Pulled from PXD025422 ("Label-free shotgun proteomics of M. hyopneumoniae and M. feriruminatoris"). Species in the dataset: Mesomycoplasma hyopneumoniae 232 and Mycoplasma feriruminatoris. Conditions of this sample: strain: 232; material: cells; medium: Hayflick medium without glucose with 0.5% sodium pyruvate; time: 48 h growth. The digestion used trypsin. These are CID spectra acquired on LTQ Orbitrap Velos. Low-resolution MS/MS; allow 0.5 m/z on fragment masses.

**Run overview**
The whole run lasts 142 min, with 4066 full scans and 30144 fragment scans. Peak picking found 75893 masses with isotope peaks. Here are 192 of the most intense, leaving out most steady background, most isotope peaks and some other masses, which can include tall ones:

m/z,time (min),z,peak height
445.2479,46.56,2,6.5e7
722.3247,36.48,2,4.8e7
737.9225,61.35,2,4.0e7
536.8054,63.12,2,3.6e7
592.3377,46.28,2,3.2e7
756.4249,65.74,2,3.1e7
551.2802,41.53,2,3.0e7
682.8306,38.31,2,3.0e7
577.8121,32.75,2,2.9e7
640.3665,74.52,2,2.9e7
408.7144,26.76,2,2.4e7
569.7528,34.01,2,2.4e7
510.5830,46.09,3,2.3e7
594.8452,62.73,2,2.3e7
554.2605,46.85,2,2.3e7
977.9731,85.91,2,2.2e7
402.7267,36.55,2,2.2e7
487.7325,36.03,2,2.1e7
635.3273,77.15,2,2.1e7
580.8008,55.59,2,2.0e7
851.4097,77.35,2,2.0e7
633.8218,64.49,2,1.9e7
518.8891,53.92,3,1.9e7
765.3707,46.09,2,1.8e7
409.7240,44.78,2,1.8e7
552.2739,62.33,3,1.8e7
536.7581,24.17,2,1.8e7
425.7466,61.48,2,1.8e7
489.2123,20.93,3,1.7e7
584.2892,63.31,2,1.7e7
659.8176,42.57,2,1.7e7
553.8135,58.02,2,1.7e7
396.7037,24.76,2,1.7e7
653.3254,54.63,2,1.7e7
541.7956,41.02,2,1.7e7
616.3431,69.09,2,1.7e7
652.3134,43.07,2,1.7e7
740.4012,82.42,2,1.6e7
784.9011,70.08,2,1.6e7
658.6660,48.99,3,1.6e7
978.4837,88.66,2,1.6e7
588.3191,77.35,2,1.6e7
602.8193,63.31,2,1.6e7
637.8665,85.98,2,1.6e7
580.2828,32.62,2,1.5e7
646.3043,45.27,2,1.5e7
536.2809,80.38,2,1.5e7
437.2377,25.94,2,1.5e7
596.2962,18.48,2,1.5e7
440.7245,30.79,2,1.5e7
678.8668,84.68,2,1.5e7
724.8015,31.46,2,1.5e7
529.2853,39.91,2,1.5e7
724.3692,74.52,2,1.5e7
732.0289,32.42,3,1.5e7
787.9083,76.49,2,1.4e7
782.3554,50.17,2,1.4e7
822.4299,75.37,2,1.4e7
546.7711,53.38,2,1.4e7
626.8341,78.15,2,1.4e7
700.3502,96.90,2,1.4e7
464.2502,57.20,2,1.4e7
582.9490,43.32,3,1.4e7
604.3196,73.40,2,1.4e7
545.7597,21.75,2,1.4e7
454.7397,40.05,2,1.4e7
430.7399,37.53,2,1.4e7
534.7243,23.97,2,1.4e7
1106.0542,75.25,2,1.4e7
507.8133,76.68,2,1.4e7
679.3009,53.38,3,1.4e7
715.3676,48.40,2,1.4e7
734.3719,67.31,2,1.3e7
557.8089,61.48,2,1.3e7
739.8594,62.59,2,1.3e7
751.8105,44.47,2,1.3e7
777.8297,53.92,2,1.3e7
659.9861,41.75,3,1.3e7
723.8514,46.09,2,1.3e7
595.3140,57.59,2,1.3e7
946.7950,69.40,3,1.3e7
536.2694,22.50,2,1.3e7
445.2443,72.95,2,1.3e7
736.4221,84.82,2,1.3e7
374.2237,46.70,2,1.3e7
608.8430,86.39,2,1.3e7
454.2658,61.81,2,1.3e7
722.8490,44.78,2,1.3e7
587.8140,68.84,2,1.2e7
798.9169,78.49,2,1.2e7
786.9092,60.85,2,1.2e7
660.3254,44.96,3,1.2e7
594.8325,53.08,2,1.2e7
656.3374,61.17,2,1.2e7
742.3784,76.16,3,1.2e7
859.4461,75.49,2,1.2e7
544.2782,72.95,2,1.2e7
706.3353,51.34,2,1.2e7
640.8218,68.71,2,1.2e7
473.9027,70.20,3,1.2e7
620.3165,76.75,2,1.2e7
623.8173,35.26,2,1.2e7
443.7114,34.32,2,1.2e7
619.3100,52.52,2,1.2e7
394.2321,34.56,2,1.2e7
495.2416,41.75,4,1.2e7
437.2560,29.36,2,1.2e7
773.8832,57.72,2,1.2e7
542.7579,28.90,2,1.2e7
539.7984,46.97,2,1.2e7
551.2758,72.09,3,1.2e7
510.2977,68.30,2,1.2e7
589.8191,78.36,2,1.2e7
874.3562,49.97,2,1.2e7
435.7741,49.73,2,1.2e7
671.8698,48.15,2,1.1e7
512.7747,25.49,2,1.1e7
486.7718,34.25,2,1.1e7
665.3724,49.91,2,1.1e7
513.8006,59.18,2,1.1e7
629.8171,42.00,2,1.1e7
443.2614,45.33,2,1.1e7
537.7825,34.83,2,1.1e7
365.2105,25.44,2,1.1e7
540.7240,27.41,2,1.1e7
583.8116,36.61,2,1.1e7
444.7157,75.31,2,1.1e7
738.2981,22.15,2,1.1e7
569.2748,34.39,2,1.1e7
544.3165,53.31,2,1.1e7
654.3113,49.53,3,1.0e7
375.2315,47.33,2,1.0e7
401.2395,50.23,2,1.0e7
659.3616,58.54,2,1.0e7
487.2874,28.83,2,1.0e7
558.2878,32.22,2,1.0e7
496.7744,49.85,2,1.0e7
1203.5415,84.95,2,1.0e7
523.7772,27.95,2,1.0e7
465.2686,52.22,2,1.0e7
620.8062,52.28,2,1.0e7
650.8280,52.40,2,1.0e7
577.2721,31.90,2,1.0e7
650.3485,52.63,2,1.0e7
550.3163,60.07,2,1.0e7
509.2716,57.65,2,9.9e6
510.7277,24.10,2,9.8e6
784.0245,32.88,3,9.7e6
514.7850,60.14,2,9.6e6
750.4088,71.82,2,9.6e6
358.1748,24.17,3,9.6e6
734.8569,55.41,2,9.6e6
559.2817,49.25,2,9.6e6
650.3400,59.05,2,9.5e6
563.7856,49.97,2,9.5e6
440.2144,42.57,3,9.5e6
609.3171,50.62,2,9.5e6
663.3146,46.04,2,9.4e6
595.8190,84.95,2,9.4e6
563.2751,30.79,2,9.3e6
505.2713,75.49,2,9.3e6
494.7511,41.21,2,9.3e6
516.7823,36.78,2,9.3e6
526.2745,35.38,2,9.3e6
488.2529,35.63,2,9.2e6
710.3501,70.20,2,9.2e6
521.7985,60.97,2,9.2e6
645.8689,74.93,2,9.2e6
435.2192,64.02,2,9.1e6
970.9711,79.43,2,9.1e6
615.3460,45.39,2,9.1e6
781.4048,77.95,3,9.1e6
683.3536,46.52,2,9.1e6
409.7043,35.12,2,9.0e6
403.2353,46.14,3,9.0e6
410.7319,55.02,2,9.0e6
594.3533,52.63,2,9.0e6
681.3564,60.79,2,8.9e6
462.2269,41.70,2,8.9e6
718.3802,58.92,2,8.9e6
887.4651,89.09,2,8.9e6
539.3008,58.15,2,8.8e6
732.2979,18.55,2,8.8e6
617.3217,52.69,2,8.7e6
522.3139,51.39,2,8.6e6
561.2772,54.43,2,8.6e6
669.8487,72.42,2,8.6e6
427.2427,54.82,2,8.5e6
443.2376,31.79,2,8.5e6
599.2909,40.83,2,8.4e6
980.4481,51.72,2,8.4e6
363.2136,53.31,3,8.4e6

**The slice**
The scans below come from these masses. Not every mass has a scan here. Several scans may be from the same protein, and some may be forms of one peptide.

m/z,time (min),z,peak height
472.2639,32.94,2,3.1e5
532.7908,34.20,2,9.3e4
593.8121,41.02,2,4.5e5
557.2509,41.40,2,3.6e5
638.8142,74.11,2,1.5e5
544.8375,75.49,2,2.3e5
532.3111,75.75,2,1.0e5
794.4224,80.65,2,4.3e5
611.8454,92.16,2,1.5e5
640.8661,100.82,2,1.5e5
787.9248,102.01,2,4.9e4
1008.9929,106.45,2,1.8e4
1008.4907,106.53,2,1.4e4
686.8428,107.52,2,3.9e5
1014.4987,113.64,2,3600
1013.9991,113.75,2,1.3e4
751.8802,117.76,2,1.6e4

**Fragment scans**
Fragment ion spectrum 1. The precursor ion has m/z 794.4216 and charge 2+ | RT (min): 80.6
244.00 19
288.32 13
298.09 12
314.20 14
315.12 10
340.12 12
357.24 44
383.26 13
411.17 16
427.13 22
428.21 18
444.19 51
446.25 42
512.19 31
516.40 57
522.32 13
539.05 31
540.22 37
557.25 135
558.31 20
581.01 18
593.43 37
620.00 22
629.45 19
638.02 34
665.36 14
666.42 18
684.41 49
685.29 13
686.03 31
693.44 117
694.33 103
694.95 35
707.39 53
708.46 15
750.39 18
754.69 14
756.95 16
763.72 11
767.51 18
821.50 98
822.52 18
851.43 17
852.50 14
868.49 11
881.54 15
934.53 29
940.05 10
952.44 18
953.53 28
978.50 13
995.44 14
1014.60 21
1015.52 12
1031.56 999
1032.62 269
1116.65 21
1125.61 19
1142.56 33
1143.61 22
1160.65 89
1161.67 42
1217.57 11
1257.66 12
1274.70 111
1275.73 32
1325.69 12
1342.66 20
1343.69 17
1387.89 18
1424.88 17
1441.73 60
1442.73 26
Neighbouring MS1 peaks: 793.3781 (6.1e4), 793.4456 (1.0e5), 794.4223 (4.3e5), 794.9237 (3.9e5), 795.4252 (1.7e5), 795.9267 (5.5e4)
Peak labels:
446.25 y4
593.43 y5 +F
707.39 y6 +N
821.50 y7 +N
934.53 y8 +L
1031.56 y9 +P
516.40 y9^2+
1160.65 y10 +E
1274.70 y11 +N
638.02 y11^2+
557.25 b5
1142.56 b10
1342.66 b12 +SL
1441.73 b13 +V
1014.60 y9-NH3
540.22 b5-NH3
558.31 b5 isotope
708.46 y6 isotope
822.52 y7 isotope
1015.52 y9-NH3 isotope
1032.62 y9 isotope
1161.67 y10 isotope
1275.73 y11 isotope
1343.69 b12 isotope
1442.73 b13 isotope
Suggested sequence: AEINEPLNNFSLVK
Estimated probability: 0.99
Other contenders: -
Protein: Uncharacterized protein (mhp539, Q600B7, Mesomycoplasma hyopneumoniae)

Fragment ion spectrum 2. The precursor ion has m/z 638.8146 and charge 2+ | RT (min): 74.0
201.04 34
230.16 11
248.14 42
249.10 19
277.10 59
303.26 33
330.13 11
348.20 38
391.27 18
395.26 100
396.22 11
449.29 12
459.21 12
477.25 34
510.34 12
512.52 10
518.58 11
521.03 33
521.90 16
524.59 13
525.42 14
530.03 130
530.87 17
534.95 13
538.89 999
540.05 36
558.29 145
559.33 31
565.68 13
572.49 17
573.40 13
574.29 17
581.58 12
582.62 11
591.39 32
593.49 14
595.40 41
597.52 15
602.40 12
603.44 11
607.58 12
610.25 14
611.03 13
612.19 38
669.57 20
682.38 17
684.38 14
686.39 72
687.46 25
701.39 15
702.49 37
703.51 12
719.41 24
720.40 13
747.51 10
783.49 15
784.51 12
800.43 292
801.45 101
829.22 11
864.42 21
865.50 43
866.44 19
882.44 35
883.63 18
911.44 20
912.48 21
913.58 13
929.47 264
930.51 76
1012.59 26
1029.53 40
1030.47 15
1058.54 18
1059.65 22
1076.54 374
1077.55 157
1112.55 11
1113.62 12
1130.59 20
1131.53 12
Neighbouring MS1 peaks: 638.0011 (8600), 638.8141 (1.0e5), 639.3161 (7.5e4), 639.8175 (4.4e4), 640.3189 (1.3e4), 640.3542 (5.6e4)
Peak labels:
248.14 y2 +TK
395.26 y3 +F
558.29 y4 +Y
686.39 y5 +Q
800.43 y6 +N
929.47 y7 +E
1076.54 y8 +F
538.89 y8^2+
595.40 y9^2+ +L
201.04 b2 +SL
348.20 b3 +F
477.25 b4 +E
591.39 b5 +N
719.41 b6 +Q
882.44 b7 +Y
1029.53 b8 +F
1130.59 b9 +T
911.44 y7-H2O
912.48 y7-NH3
530.03 y8-H2O^2+
702.49 b6-NH3
864.42 b7-H2O
865.50 b7-NH3
1012.59 b8-NH3
396.22 y3 isotope
559.33 y4 isotope
687.46 y5 isotope
703.51 b6-NH3 isotope
720.40 b6 isotope
801.45 y6 isotope
866.44 b7-NH3 isotope
883.63 b7 isotope
913.58 y7-NH3 isotope
930.51 y7 isotope
1030.47 b8 isotope
1077.55 y8 isotope
1131.53 b9 isotope
Suggested sequence: SLFENQYFTK
Estimated probability: 0.99
Other contenders: -
Protein: Uncharacterized protein (mhp539, Q600B7, Mesomycoplasma hyopneumoniae)

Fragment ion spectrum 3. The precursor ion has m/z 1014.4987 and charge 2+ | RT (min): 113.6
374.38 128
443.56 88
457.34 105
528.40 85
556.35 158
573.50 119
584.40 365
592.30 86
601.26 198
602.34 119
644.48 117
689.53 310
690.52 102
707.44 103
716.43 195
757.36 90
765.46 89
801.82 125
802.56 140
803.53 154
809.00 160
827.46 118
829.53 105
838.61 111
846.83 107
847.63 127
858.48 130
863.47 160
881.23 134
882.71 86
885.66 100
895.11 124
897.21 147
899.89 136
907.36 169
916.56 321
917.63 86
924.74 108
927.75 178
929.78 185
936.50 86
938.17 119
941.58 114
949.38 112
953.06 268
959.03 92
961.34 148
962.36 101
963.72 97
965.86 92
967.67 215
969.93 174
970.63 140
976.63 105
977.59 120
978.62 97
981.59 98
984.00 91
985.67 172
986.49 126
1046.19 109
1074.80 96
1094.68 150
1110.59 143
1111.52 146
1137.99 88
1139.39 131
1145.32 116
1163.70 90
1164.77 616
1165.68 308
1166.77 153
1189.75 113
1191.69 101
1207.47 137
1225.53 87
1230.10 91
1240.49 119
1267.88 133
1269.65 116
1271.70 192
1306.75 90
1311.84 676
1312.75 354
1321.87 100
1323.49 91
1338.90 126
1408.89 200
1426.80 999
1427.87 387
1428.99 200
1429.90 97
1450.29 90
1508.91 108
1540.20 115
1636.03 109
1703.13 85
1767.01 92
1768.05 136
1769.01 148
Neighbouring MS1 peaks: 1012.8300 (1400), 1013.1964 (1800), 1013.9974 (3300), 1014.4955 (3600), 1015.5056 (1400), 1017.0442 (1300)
Peak labels:
374.38 y3 +INK
689.53 y6 +SDL
802.56 y7 +L
916.56 y8 +N
1164.77 y10 +FT
1311.84 y11 +F
1426.80 y12 +D
1768.05 y15 +NNI
601.26 b5
716.43 b6 +D
863.47 b7 +F
1111.52 b9 +FT
1767.01 b15
584.40 b5-NH3 or y5-H2O
690.52 y6 isotope
917.63 y8 isotope
1165.68 y10 isotope
1312.75 y11 isotope
1427.87 y12 isotope
1769.01 y15 isotope
Suggested sequence: C(cam)VNNIDFFTNLSDLINK as its M+1 isotope
Estimated probability: 0.99
Other contenders: -
Protein: Uncharacterized protein (mhp539, Q600B7, Mesomycoplasma hyopneumoniae)

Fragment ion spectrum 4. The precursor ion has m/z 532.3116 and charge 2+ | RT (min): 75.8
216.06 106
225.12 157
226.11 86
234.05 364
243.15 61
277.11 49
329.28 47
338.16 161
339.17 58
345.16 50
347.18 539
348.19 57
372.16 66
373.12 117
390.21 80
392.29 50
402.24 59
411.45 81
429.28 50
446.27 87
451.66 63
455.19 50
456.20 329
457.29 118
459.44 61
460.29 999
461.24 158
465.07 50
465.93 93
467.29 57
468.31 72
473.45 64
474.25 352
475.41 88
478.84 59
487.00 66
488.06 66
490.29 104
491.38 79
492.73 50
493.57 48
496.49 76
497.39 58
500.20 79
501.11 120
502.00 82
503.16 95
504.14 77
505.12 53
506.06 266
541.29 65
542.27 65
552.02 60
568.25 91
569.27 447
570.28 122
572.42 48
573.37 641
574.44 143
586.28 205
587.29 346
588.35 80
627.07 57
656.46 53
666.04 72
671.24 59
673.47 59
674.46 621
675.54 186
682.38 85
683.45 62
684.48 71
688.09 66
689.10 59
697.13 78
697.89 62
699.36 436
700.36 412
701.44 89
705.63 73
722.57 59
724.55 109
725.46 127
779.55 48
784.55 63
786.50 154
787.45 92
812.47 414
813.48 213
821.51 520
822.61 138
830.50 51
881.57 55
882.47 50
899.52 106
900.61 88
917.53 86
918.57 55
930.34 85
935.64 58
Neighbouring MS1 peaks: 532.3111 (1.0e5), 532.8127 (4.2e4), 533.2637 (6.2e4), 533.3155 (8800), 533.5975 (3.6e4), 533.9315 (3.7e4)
Peak labels:
234.05 y2 +SK
347.18 y3 +L
460.29 y4 +L
573.37 y5 +L
674.46 y6 +T
821.51 y7 +F
411.45 y7^2+
243.15 b2 +QN
390.21 b3 +F
830.50 b7
917.53 b8 +S
216.06 y2-H2O
656.46 y6-H2O
225.12 b2-H2O
372.16 b3-H2O
373.12 b3-NH3
586.28 b5-H2O
587.29 b5-NH3
699.36 b6-H2O
812.47 b7-H2O
899.52 b8-H2O
461.24 y4 isotope
574.44 y5 isotope
588.35 b5-NH3 isotope
675.54 y6 isotope
822.61 y7 isotope
Suggested sequence: QNFTLLLSK
Estimated probability: 0.99
Other contenders: -
Protein: Uncharacterized protein (mhp539, Q600B7, Mesomycoplasma hyopneumoniae)

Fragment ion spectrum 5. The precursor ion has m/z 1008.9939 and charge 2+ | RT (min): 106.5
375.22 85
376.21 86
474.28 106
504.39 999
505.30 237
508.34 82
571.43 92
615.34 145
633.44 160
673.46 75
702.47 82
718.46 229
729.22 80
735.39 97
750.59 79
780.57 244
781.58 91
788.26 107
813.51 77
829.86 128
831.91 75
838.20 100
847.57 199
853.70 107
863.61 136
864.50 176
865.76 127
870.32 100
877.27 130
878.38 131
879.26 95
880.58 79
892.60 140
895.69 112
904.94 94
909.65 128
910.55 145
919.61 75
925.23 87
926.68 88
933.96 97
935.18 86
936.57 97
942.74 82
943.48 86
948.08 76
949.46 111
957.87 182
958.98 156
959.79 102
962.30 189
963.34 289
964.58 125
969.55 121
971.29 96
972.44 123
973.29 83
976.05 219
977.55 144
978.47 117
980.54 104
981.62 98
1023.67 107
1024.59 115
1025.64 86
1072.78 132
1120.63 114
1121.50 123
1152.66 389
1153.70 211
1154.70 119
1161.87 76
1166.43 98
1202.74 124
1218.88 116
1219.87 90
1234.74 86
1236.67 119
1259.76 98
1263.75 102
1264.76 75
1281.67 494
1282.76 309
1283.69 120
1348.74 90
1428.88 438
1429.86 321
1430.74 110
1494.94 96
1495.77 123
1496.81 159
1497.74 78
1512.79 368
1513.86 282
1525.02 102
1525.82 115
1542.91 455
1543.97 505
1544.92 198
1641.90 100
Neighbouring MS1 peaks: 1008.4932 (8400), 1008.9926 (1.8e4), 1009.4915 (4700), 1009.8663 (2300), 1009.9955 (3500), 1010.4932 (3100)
Peak labels:
504.39 y4
633.44 y5 +E
780.57 y6 +F
909.65 y7 +E
1023.67 y8 +N
1152.66 y9 +E
1281.67 y10 +E
1428.88 y11 +F
1542.91 y12 +N
1641.90 y13 +V
375.22 b3 +IFN
474.28 b4 +V
735.39 b6 +NF
864.50 b7 +E
1236.67 b10 +ENE
1512.79 b12 +FE
1525.82 y12-NH3
571.43 b5-NH3
718.46 b6-NH3
847.57 b7-NH3
1495.77 b12-NH3
505.30 y4 isotope
781.58 y6 isotope
1153.70 y9 isotope
1282.76 y10 isotope
1429.86 y11 isotope
1513.86 b12 isotope
1543.97 y12 isotope
Suggested sequence: IFNVNFEENEFEPLFK as its M+1 isotope
Estimated probability: 0.99
Other contenders: -
Protein: Uncharacterized protein (mhp539, Q600B7, Mesomycoplasma hyopneumoniae)

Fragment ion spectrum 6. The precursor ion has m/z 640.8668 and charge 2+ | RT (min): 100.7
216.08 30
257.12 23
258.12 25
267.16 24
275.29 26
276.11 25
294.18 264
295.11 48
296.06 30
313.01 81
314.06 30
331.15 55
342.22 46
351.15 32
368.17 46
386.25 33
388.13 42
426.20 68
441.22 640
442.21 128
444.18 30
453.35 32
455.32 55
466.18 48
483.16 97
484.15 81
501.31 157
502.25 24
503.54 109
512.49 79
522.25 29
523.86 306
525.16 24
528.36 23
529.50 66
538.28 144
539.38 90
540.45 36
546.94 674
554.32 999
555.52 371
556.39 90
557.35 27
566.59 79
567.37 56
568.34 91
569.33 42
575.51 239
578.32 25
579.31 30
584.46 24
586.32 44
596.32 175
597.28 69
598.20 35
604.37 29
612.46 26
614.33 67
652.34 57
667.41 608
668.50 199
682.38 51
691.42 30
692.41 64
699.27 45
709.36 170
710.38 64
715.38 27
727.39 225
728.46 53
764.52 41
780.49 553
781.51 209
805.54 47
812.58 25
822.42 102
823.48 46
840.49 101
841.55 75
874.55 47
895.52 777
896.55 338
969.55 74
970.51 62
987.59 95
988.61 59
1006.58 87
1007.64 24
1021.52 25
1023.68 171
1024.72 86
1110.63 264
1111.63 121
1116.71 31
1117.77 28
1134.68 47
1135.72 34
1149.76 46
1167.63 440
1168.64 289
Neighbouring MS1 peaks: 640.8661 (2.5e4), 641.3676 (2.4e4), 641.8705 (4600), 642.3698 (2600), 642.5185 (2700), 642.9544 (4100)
Peak labels:
294.18 y2 +FK
441.22 y3 +F
554.32 y4 +L
667.41 y5 +I
780.49 y6 +L
895.52 y7 +D
1023.68 y8 +Q
1110.63 y9 +S
1167.63 y10 +G
258.12 b3 +IGS
386.25 b4 +Q
501.31 b5 +D
614.33 b6 +L
727.39 b7 +I
840.49 b8 +L
987.59 b9 +F
1134.68 b10 +F
1006.58 y8-NH3
546.94 y9-H2O^2+
575.51 y10-H2O^2+
368.17 b4-H2O
483.16 b5-H2O
596.32 b6-H2O
709.36 b7-H2O
822.42 b8-H2O
969.55 b9-H2O
586.32 a6
442.21 y3 isotope
502.25 b5 isotope
668.50 y5 isotope
728.46 b7 isotope
781.51 y6 isotope
896.55 y7 isotope
988.61 b9 isotope
1007.64 y8-NH3 isotope
1024.72 y8 isotope
1111.63 y9 isotope
1135.72 b10 isotope
1168.64 y10 isotope
Suggested sequence: IGSQDLILFFK
Estimated probability: 0.99
Other contenders: -
Protein: Uncharacterized protein (mhp539, Q600B7, Mesomycoplasma hyopneumoniae)

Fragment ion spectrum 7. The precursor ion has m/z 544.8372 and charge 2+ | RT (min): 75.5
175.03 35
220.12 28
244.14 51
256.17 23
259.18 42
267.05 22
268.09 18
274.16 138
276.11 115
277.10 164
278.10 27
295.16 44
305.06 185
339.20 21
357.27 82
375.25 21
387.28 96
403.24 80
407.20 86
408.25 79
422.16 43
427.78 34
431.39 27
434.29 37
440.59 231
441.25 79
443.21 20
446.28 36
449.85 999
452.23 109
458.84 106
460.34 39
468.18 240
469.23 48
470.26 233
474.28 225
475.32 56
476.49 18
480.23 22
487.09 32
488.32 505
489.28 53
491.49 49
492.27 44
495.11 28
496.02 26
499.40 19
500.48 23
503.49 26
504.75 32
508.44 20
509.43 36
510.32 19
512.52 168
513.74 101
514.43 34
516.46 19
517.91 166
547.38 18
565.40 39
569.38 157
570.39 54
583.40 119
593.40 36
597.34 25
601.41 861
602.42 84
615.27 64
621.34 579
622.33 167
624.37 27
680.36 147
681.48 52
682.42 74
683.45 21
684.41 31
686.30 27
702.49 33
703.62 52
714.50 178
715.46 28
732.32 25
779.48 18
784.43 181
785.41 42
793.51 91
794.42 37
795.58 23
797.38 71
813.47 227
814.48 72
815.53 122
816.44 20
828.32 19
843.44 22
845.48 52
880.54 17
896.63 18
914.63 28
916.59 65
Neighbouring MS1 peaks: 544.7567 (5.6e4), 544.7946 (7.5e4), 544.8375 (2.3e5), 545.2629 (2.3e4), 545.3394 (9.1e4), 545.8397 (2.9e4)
Peak labels:
175.03 y1 +R
387.28 y3 +LV
601.41 y5 +LT
714.50 y6 +I
916.59 y8 +TT
458.84 y8^2+
375.25 b4
702.49 b7 +ILT
914.63 b9 +LV
449.85 y8-H2O^2+
357.27 b4-H2O
470.26 b5-H2O
684.41 b7-H2O
460.34 a5
274.16 b3 or y2
488.32 y4 or b5
583.40 b6-H2O or y5-H2O
815.53 y7 or b8
602.42 y5 isotope
715.46 y6 isotope
Suggested sequence: ATTTILTLVR
Estimated probability: 0.99
Other contenders: -
Protein: Uncharacterized protein (mhp539, Q600B7, Mesomycoplasma hyopneumoniae)

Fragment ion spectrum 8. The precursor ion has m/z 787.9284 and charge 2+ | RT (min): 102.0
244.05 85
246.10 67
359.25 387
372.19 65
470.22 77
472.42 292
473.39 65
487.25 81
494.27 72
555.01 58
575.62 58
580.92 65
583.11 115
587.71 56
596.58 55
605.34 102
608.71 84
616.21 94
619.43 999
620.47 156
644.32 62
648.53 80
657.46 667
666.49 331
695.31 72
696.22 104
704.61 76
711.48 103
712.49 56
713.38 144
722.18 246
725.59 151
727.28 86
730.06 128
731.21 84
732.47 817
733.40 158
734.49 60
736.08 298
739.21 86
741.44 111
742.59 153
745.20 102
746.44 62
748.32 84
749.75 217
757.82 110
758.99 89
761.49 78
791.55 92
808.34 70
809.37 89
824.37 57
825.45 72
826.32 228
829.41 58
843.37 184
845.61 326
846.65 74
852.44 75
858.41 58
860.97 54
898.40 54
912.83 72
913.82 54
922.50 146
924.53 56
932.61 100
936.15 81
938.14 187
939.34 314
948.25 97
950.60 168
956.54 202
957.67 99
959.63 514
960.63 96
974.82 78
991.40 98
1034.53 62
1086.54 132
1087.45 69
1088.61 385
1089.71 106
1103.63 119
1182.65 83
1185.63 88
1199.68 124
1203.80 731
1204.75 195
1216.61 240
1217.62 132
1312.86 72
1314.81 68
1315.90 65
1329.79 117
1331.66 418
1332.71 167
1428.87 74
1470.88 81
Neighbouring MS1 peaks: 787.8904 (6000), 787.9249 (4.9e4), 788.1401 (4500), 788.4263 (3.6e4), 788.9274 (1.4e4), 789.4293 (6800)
Peak labels:
246.10 y2 +VK
359.25 y3 +L
472.42 y4 +I
619.43 y5 +F
732.47 y6 +I
845.61 y7 +L
959.63 y8 +N
1088.61 y9 +E
1203.80 y10 +D
1331.66 y11 +Q
666.49 y11^2+
244.05 b2 +NE
372.19 b3 +Q
487.25 b4 +D
616.21 b5 +E
843.37 b7 +NL
956.54 b8 +I
1103.63 b9 +F
1216.61 b10 +I
1329.79 b11 +L
1428.87 b12 +V
1314.81 y11-NH3
657.46 y11-H2O^2+
470.22 b4-NH3
825.45 b7-H2O
826.32 b7-NH3
1086.54 b9-NH3
473.39 y4 isotope
620.47 y5 isotope
733.40 y6 isotope
846.65 y7 isotope
957.67 b8 isotope
960.63 y8 isotope
1087.45 b9-NH3 isotope
1089.71 y9 isotope
1204.75 y10 isotope
1217.62 b10 isotope
1315.90 y11-NH3 isotope
1332.71 y11 isotope
Suggested sequence: NEQDENLIFILVK
Estimated probability: 0.99
Other contenders: -
Protein: Uncharacterized protein (mhp539, Q600B7, Mesomycoplasma hyopneumoniae)

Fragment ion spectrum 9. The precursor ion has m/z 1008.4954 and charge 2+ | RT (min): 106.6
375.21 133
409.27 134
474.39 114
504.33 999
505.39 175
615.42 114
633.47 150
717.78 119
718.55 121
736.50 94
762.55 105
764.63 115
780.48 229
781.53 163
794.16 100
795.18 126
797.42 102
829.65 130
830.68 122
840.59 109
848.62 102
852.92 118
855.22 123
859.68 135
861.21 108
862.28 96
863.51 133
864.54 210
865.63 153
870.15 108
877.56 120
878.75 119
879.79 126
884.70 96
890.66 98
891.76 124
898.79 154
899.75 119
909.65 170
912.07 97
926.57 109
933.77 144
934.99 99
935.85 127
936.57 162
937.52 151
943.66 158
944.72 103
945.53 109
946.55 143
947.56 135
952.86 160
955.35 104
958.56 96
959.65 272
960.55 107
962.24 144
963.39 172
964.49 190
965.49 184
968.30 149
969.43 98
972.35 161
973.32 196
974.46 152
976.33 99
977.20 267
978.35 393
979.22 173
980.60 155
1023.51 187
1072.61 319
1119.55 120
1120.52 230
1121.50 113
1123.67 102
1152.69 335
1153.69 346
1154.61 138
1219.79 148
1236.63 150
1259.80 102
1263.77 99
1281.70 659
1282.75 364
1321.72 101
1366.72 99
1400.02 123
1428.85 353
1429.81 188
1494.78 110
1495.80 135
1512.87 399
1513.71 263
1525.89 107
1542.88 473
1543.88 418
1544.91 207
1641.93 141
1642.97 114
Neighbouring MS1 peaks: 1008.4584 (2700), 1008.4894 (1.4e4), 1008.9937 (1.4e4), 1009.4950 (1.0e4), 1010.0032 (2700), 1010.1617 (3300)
Peak labels:
504.33 y4
633.47 y5 +E
780.48 y6 +F
909.65 y7 +E
1023.51 y8 +N
1152.69 y9 +E
1281.70 y10 +E
1428.85 y11 +F
1542.88 y12 +N
1641.93 y13 +V
375.21 b3 +IFN
474.39 b4 +V
864.54 b7 +NFE
1236.63 b10 +ENE
1512.87 b12 +FE
615.42 y5-H2O
762.55 y6-H2O
718.55 b6-NH3
1366.72 b11-NH3
1494.78 b12-H2O
1495.80 b12-NH3
505.39 y4 isotope
1282.75 y10 isotope
1429.81 y11 isotope
1513.71 b12 isotope
1543.88 y12 isotope
1642.97 y13 isotope
Suggested sequence: IFNVNFEENEFEPLFK
Estimated probability: 0.99
Other contenders: -
Protein: Uncharacterized protein (mhp539, Q600B7, Mesomycoplasma hyopneumoniae)

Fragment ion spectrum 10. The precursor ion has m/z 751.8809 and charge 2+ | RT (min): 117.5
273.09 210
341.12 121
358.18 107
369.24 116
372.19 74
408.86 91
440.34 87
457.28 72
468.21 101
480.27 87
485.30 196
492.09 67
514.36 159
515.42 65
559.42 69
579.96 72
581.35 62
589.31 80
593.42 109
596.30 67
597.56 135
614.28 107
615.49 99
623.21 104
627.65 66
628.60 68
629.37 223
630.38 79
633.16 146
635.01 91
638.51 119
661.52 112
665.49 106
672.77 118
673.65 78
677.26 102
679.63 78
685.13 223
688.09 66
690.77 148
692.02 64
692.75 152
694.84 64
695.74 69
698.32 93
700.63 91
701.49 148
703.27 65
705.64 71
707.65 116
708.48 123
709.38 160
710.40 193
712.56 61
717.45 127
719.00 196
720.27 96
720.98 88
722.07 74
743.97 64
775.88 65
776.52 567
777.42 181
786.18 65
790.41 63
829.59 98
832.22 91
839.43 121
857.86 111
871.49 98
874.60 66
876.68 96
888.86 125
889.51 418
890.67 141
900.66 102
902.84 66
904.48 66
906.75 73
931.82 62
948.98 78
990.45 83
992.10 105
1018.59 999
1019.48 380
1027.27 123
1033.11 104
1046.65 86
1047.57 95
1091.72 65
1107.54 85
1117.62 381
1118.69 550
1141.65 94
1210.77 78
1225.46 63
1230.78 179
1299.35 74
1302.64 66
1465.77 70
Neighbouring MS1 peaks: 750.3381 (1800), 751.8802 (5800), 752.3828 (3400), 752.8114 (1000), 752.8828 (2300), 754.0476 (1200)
Peak labels:
457.28 y3 +YFK
514.36 y4 +G
629.37 y5 +D
776.52 y6 +F
889.51 y7 +L
1018.59 y8 +E
1117.62 y9 +V
559.42 y9^2+
1230.78 y10 +L
708.48 y12^2+ +NA
273.09 b3 +SNA
485.30 b5 +LV
614.28 b6 +E
874.60 b8 +LF
1046.65 b10 +DG
871.49 y7-H2O
369.24 b4-NH3
596.30 b6-H2O
709.38 b7-H2O
710.40 b7-NH3
358.18 a4
515.42 y4 isotope
630.38 y5 isotope
777.42 y6 isotope
890.67 y7 isotope
1019.48 y8 isotope
Suggested sequence: SNALVELFDGYFK
Estimated probability: 0.99
Other contenders: -
Protein: Uncharacterized protein (mhp539, Q600B7, Mesomycoplasma hyopneumoniae)

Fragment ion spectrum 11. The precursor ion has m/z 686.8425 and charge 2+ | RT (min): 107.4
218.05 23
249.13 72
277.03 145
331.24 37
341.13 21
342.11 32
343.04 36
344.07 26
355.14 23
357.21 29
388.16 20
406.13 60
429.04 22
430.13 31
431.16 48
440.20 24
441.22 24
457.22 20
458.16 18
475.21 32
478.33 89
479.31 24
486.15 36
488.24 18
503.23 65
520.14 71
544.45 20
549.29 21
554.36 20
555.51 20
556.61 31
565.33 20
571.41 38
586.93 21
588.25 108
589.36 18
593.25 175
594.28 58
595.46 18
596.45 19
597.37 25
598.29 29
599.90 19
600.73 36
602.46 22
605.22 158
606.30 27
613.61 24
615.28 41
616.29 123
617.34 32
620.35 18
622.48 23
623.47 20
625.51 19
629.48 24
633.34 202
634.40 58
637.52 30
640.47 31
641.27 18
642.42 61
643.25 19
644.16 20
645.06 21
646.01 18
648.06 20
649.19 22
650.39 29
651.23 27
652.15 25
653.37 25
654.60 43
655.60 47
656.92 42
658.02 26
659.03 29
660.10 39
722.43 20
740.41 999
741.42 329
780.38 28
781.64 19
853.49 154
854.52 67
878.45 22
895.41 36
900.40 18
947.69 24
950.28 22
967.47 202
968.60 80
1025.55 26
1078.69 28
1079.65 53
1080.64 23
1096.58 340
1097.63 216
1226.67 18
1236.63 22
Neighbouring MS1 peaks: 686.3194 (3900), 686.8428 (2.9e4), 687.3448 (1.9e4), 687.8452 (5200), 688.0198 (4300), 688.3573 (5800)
Peak labels:
218.05 y2 +AK
331.24 y3 +L
478.33 y4 +F
593.25 y5 +D
740.41 y6 +F
853.49 y7 +I
967.47 y8 +N
1096.58 y9 +E
277.03 b2 +FE
406.13 b3 +E
520.14 b4 +N
633.34 b5 +I
780.38 b6 +F
895.41 b7 +D
388.16 b3-H2O
503.23 b4-NH3
615.28 b5-H2O
616.29 b5-NH3
249.13 a2
479.31 y4 isotope
594.28 y5 isotope
617.34 b5-NH3 isotope
634.40 b5 isotope
741.42 y6 isotope
854.52 y7 isotope
968.60 y8 isotope
1097.63 y9 isotope
Suggested sequence: FEENIFDFLAK
Estimated probability: 0.99
Other contenders: -
Protein: Uncharacterized protein (mhp539, Q600B7, Mesomycoplasma hyopneumoniae)

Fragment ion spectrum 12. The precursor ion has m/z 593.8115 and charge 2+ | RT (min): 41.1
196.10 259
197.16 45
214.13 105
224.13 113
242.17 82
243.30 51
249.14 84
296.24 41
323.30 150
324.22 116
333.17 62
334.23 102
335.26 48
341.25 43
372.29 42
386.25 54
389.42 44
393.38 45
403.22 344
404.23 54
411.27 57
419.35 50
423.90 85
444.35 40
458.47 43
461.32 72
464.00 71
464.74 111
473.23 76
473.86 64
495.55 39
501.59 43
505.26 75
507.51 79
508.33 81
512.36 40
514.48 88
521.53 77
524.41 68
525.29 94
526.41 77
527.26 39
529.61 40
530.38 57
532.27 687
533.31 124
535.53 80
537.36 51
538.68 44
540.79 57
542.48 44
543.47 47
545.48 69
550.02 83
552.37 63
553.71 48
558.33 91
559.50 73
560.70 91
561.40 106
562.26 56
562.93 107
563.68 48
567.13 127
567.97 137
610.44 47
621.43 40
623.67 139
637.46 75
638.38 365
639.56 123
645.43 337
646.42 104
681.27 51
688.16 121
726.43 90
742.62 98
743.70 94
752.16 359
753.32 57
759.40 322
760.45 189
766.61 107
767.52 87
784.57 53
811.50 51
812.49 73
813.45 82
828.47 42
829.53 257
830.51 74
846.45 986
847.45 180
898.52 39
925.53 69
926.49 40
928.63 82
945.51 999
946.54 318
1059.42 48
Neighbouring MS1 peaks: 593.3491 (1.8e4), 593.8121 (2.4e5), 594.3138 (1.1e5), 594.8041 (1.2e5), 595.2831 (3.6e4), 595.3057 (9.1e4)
Peak labels:
403.22 y3 +NNR
532.27 y4 +E
645.43 y5 +L
759.40 y6 +N
846.45 y7 +S
423.90 y7^2+
945.51 y8 +V
242.17 b2 +QI
341.25 b3 +V
784.57 b7
898.52 b8 +N
386.25 y3-NH3
828.47 y7-H2O
224.13 b2-H2O
411.27 b4-NH3
525.29 b5-NH3
637.46 b6-H2O
638.38 b6-NH3
214.13 a2
323.30 b3-H2O or y5^2+
404.23 y3 isotope
533.31 y4 isotope
639.56 b6-NH3 isotope
646.42 y5 isotope
760.45 y6 isotope
847.45 y7 isotope
946.54 y8 isotope
Suggested sequence: QIVSNLENNR
Estimated probability: 0.99
Other contenders: -
Protein: Uncharacterized protein (mhp539, Q600B7, Mesomycoplasma hyopneumoniae)

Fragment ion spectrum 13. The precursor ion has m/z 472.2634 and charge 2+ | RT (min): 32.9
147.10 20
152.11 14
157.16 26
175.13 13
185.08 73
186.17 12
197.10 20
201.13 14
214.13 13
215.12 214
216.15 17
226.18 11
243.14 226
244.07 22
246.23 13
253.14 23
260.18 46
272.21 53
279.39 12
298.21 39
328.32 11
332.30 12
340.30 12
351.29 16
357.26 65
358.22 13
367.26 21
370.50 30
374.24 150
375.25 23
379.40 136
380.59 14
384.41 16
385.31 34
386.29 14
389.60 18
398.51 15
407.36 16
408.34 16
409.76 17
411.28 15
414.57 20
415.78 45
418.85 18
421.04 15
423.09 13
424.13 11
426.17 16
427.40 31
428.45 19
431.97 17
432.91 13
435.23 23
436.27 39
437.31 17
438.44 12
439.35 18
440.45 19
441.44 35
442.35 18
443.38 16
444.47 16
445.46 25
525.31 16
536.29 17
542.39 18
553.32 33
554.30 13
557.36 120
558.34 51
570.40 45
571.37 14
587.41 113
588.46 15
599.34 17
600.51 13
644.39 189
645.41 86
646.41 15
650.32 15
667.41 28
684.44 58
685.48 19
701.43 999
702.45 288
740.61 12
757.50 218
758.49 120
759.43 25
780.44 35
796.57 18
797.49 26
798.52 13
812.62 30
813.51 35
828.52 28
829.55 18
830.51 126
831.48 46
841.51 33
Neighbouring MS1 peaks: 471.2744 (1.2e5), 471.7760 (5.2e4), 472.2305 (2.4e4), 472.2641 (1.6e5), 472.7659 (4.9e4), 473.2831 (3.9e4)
Peak labels:
260.18 y2 +LK
374.24 y3 +N
587.41 y5 +NV
701.43 y6 +N
830.51 y7 +E
415.78 y7^2+
243.14 b2 +LE
797.49 b7
813.51 y7-NH3
553.32 b5-NH3
667.41 b6-NH3
780.44 b7-NH3
215.12 a2
375.25 y3 isotope
554.30 b5-NH3 isotope
588.46 y5 isotope
702.45 y6 isotope
798.52 b7 isotope
831.48 y7 isotope
Suggested sequence: LENNVNLK
Estimated probability: 0.85
Other contenders: -
Protein: Uncharacterized protein (mhp539, Q600B7, Mesomycoplasma hyopneumoniae)

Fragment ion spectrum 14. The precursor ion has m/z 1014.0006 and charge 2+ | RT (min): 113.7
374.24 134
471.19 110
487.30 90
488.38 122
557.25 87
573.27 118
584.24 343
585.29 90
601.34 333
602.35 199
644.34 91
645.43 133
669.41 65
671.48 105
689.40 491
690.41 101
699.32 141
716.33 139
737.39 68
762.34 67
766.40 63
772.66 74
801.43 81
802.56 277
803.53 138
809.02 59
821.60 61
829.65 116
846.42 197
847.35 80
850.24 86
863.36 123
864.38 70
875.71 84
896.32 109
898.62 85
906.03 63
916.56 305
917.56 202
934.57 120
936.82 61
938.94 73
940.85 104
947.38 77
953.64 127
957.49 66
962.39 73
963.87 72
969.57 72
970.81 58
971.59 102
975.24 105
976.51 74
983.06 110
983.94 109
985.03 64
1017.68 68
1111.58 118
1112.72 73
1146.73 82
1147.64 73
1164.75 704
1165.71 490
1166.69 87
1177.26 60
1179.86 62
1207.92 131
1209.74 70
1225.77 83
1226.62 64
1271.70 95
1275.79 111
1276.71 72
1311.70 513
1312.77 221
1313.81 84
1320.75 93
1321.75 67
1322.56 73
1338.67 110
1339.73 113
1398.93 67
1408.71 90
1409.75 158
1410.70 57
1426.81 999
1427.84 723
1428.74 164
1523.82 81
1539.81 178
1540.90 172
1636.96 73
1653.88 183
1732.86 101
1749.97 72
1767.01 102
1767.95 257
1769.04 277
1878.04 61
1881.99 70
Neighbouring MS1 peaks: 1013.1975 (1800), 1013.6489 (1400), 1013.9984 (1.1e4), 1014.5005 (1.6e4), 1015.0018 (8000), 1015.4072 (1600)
Peak labels:
487.30 y4
602.35 y5 +D
689.40 y6 +S
802.56 y7 +L
916.56 y8 +N
1017.68 y9 +T
1164.75 y10 +F
1311.70 y11 +F
1426.81 y12 +D
1539.81 y13 +I
1653.88 y14 +N
1767.95 y15 +N
488.38 b4
601.34 b5 +I
716.33 b6 +D
863.36 b7 +F
1111.58 b9 +FT
1338.67 b11 +NL
1767.01 b15
671.48 y6-H2O
1409.75 y12-NH3
471.19 b4-NH3
584.24 b5-NH3
699.32 b6-NH3
846.42 b7-NH3
1320.75 b11-H2O
1408.71 b12-NH3
573.27 a5
374.24 b3 or y3
585.29 b5-NH3 isotope
690.41 y6 isotope
803.53 y7 isotope
847.35 b7-NH3 isotope
864.38 b7 isotope
917.56 y8 isotope
1112.72 b9 isotope
1165.71 y10 isotope
1312.77 y11 isotope
1339.73 b11 isotope
1410.70 y12-NH3 isotope
1427.84 y12 isotope
1540.90 y13 isotope
1769.04 y15 isotope
Suggested sequence: C(cam)VNNIDFFTNLSDLINK
Estimated probability: 0.99
Other contenders: -
Protein: Uncharacterized protein (mhp539, Q600B7, Mesomycoplasma hyopneumoniae)

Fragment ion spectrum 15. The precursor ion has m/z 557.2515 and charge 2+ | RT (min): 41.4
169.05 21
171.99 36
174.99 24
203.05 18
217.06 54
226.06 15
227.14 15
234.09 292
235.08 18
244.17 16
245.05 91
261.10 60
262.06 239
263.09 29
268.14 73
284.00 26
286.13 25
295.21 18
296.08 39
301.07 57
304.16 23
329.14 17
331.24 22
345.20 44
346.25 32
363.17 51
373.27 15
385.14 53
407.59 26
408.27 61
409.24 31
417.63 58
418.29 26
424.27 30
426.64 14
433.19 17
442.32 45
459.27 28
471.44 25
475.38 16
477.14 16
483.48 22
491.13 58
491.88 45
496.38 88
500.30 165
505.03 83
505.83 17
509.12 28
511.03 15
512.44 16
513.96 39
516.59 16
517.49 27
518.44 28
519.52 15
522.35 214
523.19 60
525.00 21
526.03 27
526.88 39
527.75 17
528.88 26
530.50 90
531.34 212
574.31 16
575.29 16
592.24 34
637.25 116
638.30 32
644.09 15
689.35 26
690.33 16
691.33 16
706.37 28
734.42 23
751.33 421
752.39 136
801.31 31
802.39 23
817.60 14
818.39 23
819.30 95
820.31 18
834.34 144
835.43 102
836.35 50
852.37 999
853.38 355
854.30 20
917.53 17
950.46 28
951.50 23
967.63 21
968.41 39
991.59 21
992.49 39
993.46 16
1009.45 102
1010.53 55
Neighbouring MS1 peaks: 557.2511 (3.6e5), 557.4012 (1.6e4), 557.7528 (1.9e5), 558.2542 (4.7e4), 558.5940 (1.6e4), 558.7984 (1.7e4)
Peak labels:
261.10 y2 +NK
408.27 y3 +F
522.35 y4 +N
637.25 y5 +D
751.33 y6 +N
852.37 y7 +T
500.30 y8^2+ +F
262.06 b2 +NF
363.17 b3 +T
592.24 b5 +ND
706.37 b6 +N
834.34 y7-H2O
245.05 b2-NH3
345.20 b3-H2O
459.27 b4-H2O
234.09 a2
523.19 y4 isotope
638.30 y5 isotope
752.39 y6 isotope
Suggested sequence: NFTNDNFNK
Estimated probability: 0.99
Other contenders: -
Protein: Uncharacterized protein (mhp539, Q600B7, Mesomycoplasma hyopneumoniae)

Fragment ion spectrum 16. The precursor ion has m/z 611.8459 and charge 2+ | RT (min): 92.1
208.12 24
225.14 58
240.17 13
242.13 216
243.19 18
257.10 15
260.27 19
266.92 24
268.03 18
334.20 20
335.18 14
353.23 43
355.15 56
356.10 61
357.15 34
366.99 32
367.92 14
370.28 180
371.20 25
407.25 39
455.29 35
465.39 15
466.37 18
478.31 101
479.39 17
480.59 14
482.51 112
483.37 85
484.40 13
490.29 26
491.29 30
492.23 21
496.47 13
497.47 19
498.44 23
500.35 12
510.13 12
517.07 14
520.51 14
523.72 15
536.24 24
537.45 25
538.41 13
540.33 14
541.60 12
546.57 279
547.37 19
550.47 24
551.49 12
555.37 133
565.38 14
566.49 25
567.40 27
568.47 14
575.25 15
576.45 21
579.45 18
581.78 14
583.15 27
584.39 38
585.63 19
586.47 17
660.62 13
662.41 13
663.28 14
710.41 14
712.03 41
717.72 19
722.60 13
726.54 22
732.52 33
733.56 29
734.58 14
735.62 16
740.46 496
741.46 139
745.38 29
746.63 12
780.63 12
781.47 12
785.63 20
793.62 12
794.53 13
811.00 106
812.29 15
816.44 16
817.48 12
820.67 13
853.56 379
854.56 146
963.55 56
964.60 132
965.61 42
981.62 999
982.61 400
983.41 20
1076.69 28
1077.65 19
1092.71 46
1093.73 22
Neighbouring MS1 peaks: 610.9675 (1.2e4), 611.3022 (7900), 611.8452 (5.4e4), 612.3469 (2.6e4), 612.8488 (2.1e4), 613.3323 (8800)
Peak labels:
407.25 y3 +FLK
478.31 y4 +A
740.46 y6 +FD
853.56 y7 +I
981.62 y8 +Q
491.29 y8^2+
555.37 y9^2+ +Q
242.13 b2 +IQ
370.28 b3 +Q
483.37 b4 +I
745.38 b6 +FD
1076.69 b9 +AFL
576.45 y5-NH3
964.60 y8-NH3
482.51 y8-H2O^2+
1092.71 y9-NH3
546.57 y9-H2O^2+
225.14 b2-NH3
353.23 b3-NH3
455.29 a4
371.20 b3 isotope
479.39 y4 isotope
484.40 b4 isotope
741.46 y6 isotope
854.56 y7 isotope
965.61 y8-NH3 isotope
982.61 y8 isotope
1077.65 b9 isotope
1093.73 y9-NH3 isotope
Suggested sequence: IQQIFDAFLK
Estimated probability: 0.99
Other contenders: -
Protein: Uncharacterized protein (mhp539, Q600B7, Mesomycoplasma hyopneumoniae)

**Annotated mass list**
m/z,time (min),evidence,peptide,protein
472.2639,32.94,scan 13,LENNVNLK,mhp539
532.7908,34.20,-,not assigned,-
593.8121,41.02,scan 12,QIVSNLENNR,mhp539
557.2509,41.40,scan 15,NFTNDNFNK,mhp539
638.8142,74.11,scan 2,SLFENQYFTK,mhp539
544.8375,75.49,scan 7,ATTTILTLVR,mhp539
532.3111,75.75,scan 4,QNFTLLLSK,mhp539
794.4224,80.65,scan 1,AEINEPLNNFSLVK,mhp539
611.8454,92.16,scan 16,IQQIFDAFLK,mhp539
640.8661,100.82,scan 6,IGSQDLILFFK,mhp539
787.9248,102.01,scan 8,NEQDENLIFILVK,mhp539
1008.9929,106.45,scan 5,IFNVNFEENEFEPLFK as its M+1 isotope,mhp539
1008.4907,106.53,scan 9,IFNVNFEENEFEPLFK,mhp539
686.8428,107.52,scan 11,FEENIFDFLAK,mhp539
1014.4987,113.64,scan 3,C(cam)VNNIDFFTNLSDLINK as its M+1 isotope,mhp539
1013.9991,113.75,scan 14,C(cam)VNNIDFFTNLSDLINK,mhp539
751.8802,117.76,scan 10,SNALVELFDGYFK,mhp539

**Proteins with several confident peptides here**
- Scans 1, 2, 3, 4, 5, 6, 7, 8, 9, 10, 11, 12, 13, 14, 15 and 16: 14 peptides of Uncharacterized protein (mhp539, Q600B7, Mesomycoplasma hyopneumoniae). These scans cover residues 858-885, 923-935, 943-951, 1020-1030, 1041-1050, 1148-1157, 1270-1292, 1297-1320 and 1329-1361 of its 1973 residues.